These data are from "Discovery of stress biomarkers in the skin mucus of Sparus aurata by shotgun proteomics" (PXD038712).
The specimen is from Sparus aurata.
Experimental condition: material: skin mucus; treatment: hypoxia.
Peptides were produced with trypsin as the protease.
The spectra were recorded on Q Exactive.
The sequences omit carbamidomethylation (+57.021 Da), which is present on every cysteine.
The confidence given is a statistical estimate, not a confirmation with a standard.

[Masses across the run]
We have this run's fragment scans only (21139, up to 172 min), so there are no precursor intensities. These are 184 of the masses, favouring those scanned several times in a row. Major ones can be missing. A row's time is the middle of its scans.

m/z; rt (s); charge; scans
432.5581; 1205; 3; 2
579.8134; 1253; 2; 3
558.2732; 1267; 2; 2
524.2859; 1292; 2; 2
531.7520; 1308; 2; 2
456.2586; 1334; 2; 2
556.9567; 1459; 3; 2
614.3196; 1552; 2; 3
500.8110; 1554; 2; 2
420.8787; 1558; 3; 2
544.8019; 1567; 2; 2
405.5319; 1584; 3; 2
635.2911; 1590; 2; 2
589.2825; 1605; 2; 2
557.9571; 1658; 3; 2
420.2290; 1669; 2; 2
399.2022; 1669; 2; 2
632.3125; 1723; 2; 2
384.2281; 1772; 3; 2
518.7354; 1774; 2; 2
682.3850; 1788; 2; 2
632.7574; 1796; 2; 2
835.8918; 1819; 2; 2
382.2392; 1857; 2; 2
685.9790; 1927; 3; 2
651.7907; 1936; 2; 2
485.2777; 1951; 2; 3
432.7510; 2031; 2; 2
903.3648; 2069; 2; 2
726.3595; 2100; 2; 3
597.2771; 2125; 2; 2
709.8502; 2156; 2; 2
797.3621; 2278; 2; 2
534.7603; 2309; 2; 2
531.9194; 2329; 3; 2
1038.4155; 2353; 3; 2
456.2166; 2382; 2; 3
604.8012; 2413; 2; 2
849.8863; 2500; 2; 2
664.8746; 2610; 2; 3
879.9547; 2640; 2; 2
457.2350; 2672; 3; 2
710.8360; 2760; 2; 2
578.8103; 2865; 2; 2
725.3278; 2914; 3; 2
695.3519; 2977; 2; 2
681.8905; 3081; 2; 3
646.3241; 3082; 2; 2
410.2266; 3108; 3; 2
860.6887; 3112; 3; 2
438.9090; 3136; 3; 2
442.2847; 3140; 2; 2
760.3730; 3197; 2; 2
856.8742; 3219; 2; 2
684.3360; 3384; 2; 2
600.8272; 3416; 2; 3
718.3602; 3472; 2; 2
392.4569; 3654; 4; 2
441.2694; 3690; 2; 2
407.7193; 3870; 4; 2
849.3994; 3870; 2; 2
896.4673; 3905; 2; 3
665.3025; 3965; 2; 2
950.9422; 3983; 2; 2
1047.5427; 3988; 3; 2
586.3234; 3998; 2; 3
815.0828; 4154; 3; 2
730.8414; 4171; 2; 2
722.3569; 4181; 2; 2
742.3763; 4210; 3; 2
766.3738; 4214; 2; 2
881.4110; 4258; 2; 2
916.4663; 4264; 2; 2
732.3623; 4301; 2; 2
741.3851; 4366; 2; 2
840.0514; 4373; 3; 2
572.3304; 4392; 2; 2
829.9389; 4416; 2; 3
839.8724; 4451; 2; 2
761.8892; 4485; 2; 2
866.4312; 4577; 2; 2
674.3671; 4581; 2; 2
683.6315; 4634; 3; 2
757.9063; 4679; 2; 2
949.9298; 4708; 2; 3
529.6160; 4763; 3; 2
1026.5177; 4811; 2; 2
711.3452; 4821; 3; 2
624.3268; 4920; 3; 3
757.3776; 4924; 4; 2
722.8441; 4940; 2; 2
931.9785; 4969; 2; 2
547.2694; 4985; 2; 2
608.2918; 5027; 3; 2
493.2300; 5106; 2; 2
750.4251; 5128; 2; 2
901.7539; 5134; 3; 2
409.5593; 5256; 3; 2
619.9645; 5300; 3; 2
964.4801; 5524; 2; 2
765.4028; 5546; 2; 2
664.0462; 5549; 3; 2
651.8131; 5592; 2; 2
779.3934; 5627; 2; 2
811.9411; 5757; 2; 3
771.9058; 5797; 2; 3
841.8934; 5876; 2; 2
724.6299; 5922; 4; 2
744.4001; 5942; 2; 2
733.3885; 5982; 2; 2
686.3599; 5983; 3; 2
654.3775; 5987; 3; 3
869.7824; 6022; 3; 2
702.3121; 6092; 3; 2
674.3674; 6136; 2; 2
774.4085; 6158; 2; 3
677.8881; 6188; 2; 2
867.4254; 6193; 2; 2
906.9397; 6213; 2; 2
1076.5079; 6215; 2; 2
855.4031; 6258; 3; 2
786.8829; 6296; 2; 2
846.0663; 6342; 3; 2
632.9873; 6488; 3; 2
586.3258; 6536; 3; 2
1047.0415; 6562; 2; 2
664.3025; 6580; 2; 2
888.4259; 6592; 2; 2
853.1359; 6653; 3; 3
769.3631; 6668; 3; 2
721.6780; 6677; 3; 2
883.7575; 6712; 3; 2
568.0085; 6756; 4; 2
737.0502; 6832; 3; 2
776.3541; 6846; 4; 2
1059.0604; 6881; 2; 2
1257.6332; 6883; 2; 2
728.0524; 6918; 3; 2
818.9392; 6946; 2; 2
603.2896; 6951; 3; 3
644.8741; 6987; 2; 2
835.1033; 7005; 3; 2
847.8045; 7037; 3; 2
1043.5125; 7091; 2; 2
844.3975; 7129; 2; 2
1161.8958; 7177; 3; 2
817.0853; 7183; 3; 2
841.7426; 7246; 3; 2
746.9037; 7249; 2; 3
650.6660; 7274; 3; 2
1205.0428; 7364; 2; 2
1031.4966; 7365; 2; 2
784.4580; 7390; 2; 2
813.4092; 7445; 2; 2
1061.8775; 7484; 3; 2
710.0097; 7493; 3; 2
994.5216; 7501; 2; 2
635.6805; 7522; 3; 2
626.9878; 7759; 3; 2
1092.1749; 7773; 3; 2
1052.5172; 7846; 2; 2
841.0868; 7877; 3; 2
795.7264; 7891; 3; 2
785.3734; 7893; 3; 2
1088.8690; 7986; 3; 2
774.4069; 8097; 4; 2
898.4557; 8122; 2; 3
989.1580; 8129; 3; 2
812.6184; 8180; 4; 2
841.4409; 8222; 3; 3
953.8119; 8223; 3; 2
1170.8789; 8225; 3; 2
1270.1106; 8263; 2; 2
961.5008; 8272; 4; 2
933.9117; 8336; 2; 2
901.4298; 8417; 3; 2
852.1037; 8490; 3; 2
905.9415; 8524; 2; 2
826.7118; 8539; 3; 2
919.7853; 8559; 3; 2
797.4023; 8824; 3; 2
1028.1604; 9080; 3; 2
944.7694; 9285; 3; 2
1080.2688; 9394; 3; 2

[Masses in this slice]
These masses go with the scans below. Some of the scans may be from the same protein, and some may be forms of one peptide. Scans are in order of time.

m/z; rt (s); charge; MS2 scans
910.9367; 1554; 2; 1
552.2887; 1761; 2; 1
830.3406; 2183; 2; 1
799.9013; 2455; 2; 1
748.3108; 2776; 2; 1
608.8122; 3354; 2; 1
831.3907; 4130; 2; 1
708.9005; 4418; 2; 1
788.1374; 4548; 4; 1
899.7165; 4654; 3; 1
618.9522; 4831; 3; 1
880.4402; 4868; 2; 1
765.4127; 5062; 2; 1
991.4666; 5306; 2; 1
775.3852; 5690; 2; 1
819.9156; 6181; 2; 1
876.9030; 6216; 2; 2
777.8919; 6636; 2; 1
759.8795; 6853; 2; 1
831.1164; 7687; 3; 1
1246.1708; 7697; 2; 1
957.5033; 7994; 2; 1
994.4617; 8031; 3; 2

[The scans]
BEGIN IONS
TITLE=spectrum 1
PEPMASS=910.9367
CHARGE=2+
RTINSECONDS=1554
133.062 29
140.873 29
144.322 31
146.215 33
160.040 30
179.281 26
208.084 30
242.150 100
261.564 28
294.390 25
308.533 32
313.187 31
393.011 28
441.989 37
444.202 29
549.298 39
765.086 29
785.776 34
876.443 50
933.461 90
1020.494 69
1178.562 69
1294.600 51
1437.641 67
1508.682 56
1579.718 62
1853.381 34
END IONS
Potential peptides:
1. IQAAGSDSASGPTETSVSR | 90%
Protein: Vacuolar protein sorting-associated protein 54 (VPS54, A0A671WEN0)
Peaks accounted for:
549.298 → y5
876.443 → y8
933.461 → y9
1020.494 → y10
1178.562 → y12
1437.641 → y15
1508.682 → y16
1579.718 → y17
242.150 → b2
313.187 → b3

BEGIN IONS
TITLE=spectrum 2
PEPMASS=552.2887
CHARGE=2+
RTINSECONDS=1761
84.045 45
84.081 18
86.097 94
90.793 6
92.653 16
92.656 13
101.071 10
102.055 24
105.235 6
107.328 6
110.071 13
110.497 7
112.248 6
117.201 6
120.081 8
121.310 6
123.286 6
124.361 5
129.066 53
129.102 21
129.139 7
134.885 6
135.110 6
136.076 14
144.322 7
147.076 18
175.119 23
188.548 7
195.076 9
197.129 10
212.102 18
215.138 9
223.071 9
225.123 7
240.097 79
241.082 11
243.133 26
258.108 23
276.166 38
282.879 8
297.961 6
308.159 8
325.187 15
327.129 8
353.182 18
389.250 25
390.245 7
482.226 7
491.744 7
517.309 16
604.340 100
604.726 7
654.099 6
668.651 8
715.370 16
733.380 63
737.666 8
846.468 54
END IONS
Potential peptides:
1. EQLESQITR | 99%
Protein: Kinectin 1 (KTN1, A0A671USY5)
Peaks accounted for:
175.119 → y1
276.166 → y2
389.250 → y3
517.309 → y4
604.340 → y5
733.380 → y6
846.468 → y7
258.108 → b2
715.370 → y6-H2O
240.097 → b2-H2O
241.082 → b2-NH3
353.182 → b3-H2O
482.226 → b4-H2O
102.055 → a1
197.129 → internal IT-H2O
215.138 → internal IT
225.123 → internal LE-H2O
243.133 → internal LE
84.045 → Imm-E-H2O
86.097 → Imm-L/I
101.071 → Imm-Q

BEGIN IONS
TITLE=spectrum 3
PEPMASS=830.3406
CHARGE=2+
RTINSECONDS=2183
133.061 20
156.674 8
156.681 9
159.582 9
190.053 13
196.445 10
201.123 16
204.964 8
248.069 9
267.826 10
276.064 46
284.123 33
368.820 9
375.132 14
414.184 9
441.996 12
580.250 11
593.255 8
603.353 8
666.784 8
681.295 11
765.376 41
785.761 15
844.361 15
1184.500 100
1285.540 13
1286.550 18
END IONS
Potential peptides:
1. DCVTPNEYTASCSR | 90%
Protein: Vacuolar protein sorting-associated protein 28 homolog (VPS28, A0A671UEM2)
Peaks accounted for:
580.250 → y5
681.295 → y6
844.361 → y7
1184.500 → y10
1285.540 → y11
276.064 → b2
375.132 → b3
248.069 → a2
201.123 → internal VT
1286.550 → y11 13C

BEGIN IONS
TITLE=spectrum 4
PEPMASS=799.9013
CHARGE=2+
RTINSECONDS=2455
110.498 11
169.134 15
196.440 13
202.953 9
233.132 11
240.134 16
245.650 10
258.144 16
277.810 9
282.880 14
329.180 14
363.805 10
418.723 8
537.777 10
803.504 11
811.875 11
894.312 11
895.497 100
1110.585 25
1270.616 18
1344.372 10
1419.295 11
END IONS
Potential peptides:
1. GTVACSQPPLVENAR | 90%
Protein: Versican core protein (A0A671YAQ8)
Peaks accounted for:
895.497 → y8
1110.585 → y10
1270.616 → y11
258.144 → b3
329.180 → b4
240.134 → b3-H2O

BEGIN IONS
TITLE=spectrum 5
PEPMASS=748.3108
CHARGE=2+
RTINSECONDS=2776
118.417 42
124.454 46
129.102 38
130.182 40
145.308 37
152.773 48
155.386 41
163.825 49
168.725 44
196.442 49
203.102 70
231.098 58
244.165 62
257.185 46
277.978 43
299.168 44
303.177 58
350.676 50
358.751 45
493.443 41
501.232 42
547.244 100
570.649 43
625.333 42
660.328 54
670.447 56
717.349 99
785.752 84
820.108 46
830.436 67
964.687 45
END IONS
Potential peptides:
1. TEDCCLGIDEAGR | 99%
Protein: Ribonuclease (RNASEH2A, A0A671YHT2)
Peaks accounted for:
303.177 → y3
547.244 → y5
660.328 → y6
717.349 → y7
830.436 → y8
231.098 → b2
203.102 → a2

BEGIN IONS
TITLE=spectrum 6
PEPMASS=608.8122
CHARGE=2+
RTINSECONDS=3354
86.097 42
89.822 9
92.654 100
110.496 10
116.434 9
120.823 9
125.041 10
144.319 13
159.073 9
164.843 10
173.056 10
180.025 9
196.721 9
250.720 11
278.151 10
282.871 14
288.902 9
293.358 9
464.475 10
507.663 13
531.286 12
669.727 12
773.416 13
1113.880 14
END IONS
Potential peptides:
1. LSDGAELENLR | 60%
Protein: Kinectin 1 (KTN1, A0A671USY5), if the peptide is right
Peaks accounted for:
531.286 → y4
773.416 → y6
86.097 → Imm-L/I

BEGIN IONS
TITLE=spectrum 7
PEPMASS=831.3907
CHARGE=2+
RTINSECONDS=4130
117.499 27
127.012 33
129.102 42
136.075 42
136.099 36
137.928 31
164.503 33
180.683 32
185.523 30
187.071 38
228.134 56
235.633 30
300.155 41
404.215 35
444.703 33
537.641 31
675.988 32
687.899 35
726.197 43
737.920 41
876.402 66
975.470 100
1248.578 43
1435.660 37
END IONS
Potential peptides:
1. GEINSWVEQQTENK | 90%
Protein: Leukocyte elastase inhibitor (SERPINB1, A0A671VW89)
Peaks accounted for:
876.402 → y7
975.470 → y8
1248.578 → y10
187.071 → b2
300.155 → b3
129.102 → y1-H2O

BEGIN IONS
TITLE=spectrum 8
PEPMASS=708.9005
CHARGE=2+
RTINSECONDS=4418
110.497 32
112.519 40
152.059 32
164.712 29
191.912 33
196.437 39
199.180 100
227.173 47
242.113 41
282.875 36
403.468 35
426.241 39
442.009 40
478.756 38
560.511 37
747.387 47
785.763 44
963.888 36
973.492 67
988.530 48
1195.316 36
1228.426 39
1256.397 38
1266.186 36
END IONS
Potential peptides:
1. LLTTLQEEASIAK | 90%
Protein: Kinectin 1 (KTN1, A0A671USY5)
Peaks accounted for:
747.387 → y7
988.530 → y9
227.173 → b2
199.180 → a2

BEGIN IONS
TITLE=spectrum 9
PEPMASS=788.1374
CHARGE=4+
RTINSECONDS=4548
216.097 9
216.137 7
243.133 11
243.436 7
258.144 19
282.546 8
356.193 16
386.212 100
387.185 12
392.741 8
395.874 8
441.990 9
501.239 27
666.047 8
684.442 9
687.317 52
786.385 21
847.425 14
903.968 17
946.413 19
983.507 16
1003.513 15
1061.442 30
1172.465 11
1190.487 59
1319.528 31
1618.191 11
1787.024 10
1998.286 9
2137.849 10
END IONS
Potential peptides:
1. NLQAQNESMQAQISSQATHVSHIEEIQK | 60%
Protein: Kinectin 1 (KTN1, A0A671USY5), if the peptide is right
Peaks accounted for:
983.507 → y8
847.425 → y15(2+)
903.968 → y16(2+)
1003.513 → y18(2+)
356.193 → b3
258.144 → y2-NH3
Likely interfering peptide: SGLEEDCVWDPNR, charge 2, m/z 788.84; its peaks: y3 386.212, b4 387.185, y4 501.239, y5 687.317, y6 786.385, y7 946.413, y8 1061.442, y9 1190.487, y10 1319.528

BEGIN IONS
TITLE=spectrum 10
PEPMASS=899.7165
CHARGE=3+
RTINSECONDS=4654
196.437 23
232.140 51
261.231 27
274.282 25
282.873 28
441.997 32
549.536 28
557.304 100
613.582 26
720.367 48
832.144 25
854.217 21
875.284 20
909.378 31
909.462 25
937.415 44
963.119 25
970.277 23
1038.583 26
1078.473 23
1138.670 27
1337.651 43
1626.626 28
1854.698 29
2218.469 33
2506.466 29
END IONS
Potential peptides:
1. CEDCARPLSIEADENGCYPLDGR | 60%
Protein: Zyxin (zyx, A0A671WFN3), if the peptide is right
Peaks accounted for:
232.140 → y2
557.304 → y5
720.367 → y6
937.415 → y8
909.378 → b16(2+)

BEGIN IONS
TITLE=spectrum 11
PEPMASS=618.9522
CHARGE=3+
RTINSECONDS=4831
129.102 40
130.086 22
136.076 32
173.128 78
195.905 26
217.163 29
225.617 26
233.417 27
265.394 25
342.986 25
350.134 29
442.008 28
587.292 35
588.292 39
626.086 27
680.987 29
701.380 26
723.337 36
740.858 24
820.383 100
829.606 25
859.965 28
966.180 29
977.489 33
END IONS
Potential peptides:
1. YADLTDDQLPSCESLK | 60%
Protein: Phosphoglycerate mutase (pgam1b, A0A671TEY4), if the peptide is right
Peaks accounted for:
723.337 → y6
820.383 → y7
350.134 → b3
129.102 → y1-H2O
130.086 → y1-NH3
136.076 → Imm-Y

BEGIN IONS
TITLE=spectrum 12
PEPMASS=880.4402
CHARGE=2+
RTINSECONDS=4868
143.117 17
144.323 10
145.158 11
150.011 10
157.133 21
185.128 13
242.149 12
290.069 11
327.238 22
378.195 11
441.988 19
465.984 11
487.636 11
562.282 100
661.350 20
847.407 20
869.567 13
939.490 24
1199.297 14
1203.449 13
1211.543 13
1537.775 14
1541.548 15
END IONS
Potential peptides:
1. ALGIDTNDIADVPSGSSK | 90%
Protein: 1-phosphatidylinositol 4,5-bisphosphate phosphodiesterase (PLCB4, A0A671TWL8)
Peaks accounted for:
378.195 → y4
562.282 → y6
661.350 → y7
847.407 → y9
185.128 → b2
242.149 → b3
157.133 → a2

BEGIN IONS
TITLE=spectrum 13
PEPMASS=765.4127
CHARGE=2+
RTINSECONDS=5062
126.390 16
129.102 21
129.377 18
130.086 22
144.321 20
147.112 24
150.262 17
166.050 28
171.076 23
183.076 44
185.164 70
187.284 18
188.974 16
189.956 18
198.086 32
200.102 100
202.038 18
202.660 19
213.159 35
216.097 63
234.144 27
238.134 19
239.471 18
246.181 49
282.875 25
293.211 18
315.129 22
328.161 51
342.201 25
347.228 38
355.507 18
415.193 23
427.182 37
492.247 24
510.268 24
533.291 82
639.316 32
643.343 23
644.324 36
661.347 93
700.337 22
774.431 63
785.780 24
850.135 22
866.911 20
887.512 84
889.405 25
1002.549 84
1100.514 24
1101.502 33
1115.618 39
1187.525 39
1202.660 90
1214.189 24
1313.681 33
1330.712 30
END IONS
Potential peptides:
1. AQQSLDLIQGELSK | 99%
Protein: Kinectin 1 (KTN1, A0A671USY5)
Peaks accounted for:
147.112 → y1
234.144 → y2
347.228 → y3
533.291 → y5
661.347 → y6
774.431 → y7
887.512 → y8
1002.549 → y9
1115.618 → y10
1202.660 → y11
1330.712 → y12
200.102 → b2
328.161 → b3
415.193 → b4
129.102 → y1-H2O
130.086 → y1-NH3
643.343 → y6-H2O
644.324 → y6-NH3
1313.681 → y12-NH3
183.076 → b2-NH3
510.268 → b5-H2O
198.086 → internal QS-H2O
216.097 → internal QS
315.129 → internal QGE
342.201 → internal LDL

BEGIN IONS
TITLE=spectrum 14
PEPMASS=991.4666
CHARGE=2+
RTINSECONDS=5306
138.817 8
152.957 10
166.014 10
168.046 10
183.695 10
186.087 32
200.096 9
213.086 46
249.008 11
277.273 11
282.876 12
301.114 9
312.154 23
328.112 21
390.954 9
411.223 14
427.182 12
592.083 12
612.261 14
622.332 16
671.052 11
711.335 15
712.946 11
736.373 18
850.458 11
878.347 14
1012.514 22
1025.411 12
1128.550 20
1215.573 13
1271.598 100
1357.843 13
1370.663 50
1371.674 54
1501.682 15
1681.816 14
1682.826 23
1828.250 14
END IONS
Potential peptides:
1. NADPDVVGSDYINANYVR | 90%
Protein: protein-tyrosine-phosphatase (PTPN6, A0A671WLW3)
Peaks accounted for:
622.332 → y5
736.373 → y6
1012.514 → y8
1271.598 → y11
1370.663 → y12
1681.816 → y15
186.087 → b2
301.114 → b3
612.261 → b6
711.335 → b7
312.154 → internal PDV
328.112 → internal DPD
411.223 → internal PDVV
427.182 → internal DPDV
1371.674 → y12 13C
1682.826 → y15 13C

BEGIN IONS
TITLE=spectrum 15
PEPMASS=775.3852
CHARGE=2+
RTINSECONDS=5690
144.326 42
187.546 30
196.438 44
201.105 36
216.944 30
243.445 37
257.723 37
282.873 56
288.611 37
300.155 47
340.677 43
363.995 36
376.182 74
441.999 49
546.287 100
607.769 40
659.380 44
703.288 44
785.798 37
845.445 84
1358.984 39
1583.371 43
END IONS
Potential peptides:
1. LGQDYQWIGLNDK | 90%
Protein: Versican core protein (A0A671YAQ8)
Peaks accounted for:
376.182 → y3
546.287 → y5
659.380 → y6
845.445 → y7

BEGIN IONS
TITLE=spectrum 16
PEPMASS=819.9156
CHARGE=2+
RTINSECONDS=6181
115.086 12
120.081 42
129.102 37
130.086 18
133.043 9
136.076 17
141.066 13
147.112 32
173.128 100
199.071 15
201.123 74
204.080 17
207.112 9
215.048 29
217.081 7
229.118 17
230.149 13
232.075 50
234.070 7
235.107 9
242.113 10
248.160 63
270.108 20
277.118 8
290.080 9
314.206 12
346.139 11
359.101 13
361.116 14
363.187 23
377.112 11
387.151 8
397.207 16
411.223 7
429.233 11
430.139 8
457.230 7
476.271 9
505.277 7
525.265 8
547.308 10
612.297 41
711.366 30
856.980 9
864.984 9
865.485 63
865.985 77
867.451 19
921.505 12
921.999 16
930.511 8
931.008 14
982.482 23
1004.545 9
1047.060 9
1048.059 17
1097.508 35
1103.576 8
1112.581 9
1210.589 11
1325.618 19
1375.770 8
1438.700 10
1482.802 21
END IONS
Potential peptides:
1. SILDLDDGVVSQSYK | 75%
Peaks accounted for:
147.112 → y1
397.207 → y3
525.265 → y4
612.297 → y5
711.366 → y6
867.451 → y8
982.482 → y9
1097.508 → y10
1210.589 → y11
1325.618 → y12
1438.700 → y13
201.123 → b2
314.206 → b3
429.233 → b4
129.102 → y1-H2O
130.086 → y1-NH3
411.223 → b4-H2O
173.128 → a2
387.151 → internal DDGV
457.230 → internal LDLD
136.076 → Imm-Y

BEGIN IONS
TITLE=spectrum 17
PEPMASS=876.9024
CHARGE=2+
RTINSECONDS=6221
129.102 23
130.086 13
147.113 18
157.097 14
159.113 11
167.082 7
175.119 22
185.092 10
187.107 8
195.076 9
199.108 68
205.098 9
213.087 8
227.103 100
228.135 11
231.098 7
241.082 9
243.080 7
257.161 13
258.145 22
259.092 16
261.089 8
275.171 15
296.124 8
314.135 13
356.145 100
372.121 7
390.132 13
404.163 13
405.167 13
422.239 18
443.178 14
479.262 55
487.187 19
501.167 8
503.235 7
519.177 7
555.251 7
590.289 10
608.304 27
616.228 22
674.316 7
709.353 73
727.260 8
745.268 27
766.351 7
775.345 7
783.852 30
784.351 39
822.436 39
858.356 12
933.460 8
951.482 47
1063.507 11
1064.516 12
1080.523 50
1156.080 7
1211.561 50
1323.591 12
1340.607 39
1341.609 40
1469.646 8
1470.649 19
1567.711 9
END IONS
Potential peptides: unknown

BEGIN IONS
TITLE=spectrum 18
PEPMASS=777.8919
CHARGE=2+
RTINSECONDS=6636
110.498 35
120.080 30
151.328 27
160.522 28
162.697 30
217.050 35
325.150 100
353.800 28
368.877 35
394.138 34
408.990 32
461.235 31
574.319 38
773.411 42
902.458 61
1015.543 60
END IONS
Potential peptides:
1. (pyro)-QNVSQLEAQLQDAK | 90%
Protein: Kinectin 1 (KTN1, A0A671USY5)
Peaks accounted for:
461.235 → y4
574.319 → y5
773.411 → y7
902.458 → y8
1015.543 → y9
325.150 → b3

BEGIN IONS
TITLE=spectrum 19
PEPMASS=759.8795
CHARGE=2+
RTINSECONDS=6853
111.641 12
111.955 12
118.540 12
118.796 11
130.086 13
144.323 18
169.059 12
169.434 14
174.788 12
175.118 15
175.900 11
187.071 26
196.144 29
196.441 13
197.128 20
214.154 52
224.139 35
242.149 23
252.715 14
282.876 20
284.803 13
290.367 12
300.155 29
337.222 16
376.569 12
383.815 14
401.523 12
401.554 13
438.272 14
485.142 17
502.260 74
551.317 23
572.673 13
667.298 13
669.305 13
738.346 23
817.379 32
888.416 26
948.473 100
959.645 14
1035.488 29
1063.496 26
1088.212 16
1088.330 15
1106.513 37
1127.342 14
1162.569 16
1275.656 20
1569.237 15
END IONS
Potential peptides:
1. EGIIAFAWEPNGSK | 99%
Protein: Eukaryotic translation initiation factor 3 subunit B (EIF3B, A0A671UYD8)
Peaks accounted for:
502.260 → y5
817.379 → y7
888.416 → y8
1035.488 → y9
1106.513 → y10
187.071 → b2
300.155 → b3
130.086 → y1-NH3
169.059 → b2-H2O
Likely interfering peptide: QIIVDPLAFSEER, charge 2, m/z 758.90; its peaks: y1 175.118, b2 242.149, y5 667.298, y8 948.473, y9 1063.496, y10 1162.569, y11 1275.656

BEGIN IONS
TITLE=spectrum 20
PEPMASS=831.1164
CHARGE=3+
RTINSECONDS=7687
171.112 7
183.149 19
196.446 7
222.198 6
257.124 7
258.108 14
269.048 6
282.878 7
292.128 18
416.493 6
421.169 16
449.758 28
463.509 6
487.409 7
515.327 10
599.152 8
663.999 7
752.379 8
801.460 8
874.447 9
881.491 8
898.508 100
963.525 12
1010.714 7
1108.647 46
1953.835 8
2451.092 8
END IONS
Potential peptides:
1. LAQQYFLVYQEPIPTGQLVQR | 90%
Protein: Proteasome subunit alpha type (PSMA2, A0A671WDG8)
Peaks accounted for:
515.327 → y4
801.460 → y7
898.508 → y8
449.758 → y8(2+)
1108.647 → y10
963.525 → b8
881.491 → y8-NH3
257.124 → internal QQ
258.108 → internal QE
292.128 → internal QY
421.169 → internal YQE

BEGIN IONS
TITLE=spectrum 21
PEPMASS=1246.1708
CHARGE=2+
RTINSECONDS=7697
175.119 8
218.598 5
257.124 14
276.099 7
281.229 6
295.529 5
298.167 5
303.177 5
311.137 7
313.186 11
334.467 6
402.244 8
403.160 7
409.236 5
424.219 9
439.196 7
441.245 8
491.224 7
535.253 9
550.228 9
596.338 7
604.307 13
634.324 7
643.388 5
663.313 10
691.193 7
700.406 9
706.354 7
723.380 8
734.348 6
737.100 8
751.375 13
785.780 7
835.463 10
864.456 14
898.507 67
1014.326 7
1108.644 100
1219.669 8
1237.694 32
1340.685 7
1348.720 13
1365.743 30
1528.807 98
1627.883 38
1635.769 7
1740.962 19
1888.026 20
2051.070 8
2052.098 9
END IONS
Potential peptides:
1. LAQQYFLVYQEPIPTGQLVQR | 99%
Protein: Proteasome subunit alpha type (PSMA2, A0A671WDG8)
Peaks accounted for:
175.119 → y1
303.177 → y2
402.244 → y3
643.388 → y5
700.406 → y6
898.507 → y8
1108.644 → y10
1237.694 → y11
1365.743 → y12
1528.807 → y13
1627.883 → y14
1740.962 → y15
1888.026 → y16
313.186 → b3
441.245 → b4
604.307 → b5
751.375 → b6
864.456 → b7
1219.669 → y11-H2O
1348.720 → y12-NH3
424.219 → b4-NH3
734.348 → b6-NH3
723.380 → a6
257.124 → internal QQ
311.137 → internal YF
439.196 → internal QYF
491.224 → internal AQQY
596.338 → internal PTGQLV

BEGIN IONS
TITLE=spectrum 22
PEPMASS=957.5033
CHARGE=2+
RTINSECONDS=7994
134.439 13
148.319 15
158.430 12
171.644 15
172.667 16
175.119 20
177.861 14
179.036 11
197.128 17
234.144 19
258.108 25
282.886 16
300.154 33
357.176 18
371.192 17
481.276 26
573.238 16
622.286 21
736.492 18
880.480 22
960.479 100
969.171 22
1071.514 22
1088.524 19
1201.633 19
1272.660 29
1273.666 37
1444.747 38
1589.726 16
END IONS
Potential peptides:
1. LDAAVTAALQPLQAAMDSK | 99%
Protein: Cysteine--tRNA ligase, cytoplasmic (CARS1, A0A671X7Q2)
Peaks accounted for:
234.144 → y2
622.286 → y6
960.479 → y9
1201.633 → y11
1272.660 → y12
1444.747 → y14
300.154 → b3
371.192 → b4
1071.514 → y10-NH3
258.108 → internal DAA
357.176 → internal DAAV
481.276 → internal PLQAA
1273.666 → y12 13C

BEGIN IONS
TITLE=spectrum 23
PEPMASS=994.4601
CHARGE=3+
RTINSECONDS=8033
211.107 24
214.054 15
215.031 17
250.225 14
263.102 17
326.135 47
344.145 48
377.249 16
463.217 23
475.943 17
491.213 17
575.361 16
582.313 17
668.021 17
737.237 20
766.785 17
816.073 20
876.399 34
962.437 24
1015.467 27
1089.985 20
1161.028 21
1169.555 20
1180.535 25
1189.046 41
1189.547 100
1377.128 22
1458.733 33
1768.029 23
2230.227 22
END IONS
Potential peptides:
1. EVDFIGAAEACRGEIN(deam)SWVEQQTENK | 70%
Protein: Leukocyte elastase inhibitor (SERPINB1, A0A671VW89), if the peptide is right
Peaks accounted for:
876.399 → y7
1089.985 → y18(2+)
1161.028 → y20(2+)
1189.547 → y21(2+)
1377.128 → y24(2+)
344.145 → b3
491.213 → b4
1180.535 → y21-H2O(2+)
211.107 → b2-H2O
326.135 → b3-H2O
463.217 → a4
263.102 → internal DF

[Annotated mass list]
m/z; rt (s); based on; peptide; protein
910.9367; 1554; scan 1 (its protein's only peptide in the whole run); IQAAGSDSASGPTETSVSR; VPS54 (rests on one peptide)
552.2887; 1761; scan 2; EQLESQITR; KTN1
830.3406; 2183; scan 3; DCVTPNEYTASCSR; VPS28
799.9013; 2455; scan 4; GTVACSQPPLVENAR; Versican core protein (A0A671YAQ8)
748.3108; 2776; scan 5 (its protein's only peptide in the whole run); TEDCCLGIDEAGR; RNASEH2A (rests on one peptide)
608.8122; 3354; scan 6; LSDGAELENLR (uncertain); KTN1, if the peptide is right
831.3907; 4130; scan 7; GEINSWVEQQTENK; SERPINB1
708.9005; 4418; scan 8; LLTTLQEEASIAK; KTN1
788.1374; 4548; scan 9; NLQAQNESMQAQISSQATHVSHIEEIQK (uncertain); KTN1, if the peptide is right
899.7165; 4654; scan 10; CEDCARPLSIEADENGCYPLDGR (uncertain); zyx, if the peptide is right
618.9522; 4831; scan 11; YADLTDDQLPSCESLK (uncertain); pgam1b, if the peptide is right
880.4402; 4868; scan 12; ALGIDTNDIADVPSGSSK; PLCB4
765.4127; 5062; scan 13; AQQSLDLIQGELSK; KTN1
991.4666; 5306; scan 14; NADPDVVGSDYINANYVR; PTPN6
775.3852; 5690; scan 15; LGQDYQWIGLNDK; Versican core protein (A0A671YAQ8)
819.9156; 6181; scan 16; SILDLDDGVVSQSYK (uncertain); -
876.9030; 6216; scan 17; not assigned; -
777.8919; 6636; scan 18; (pyro)-QNVSQLEAQLQDAK; KTN1
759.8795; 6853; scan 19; EGIIAFAWEPNGSK; EIF3B
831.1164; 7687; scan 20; LAQQYFLVYQEPIPTGQLVQR; PSMA2
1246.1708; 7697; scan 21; LAQQYFLVYQEPIPTGQLVQR; PSMA2
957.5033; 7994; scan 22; LDAAVTAALQPLQAAMDSK; CARS1
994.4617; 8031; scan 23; EVDFIGAAEACRGEIN(deam)SWVEQQTENK (uncertain); SERPINB1, if the peptide is right

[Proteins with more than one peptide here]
- Scans 2, 8, 13 and 18: 4 peptides of Kinectin 1 (KTN1, A0A671USY5). These scans cover residues 380-392, 453-461, 525-538 and 1165-1178 of its 1242 residues. Scans 6 and 9 may belong here too.
- Scans 4 and 15: 2 peptides of Versican core protein (A0A671YAQ8). These scans cover residues 474-486 and 547-561 of its 632 residues.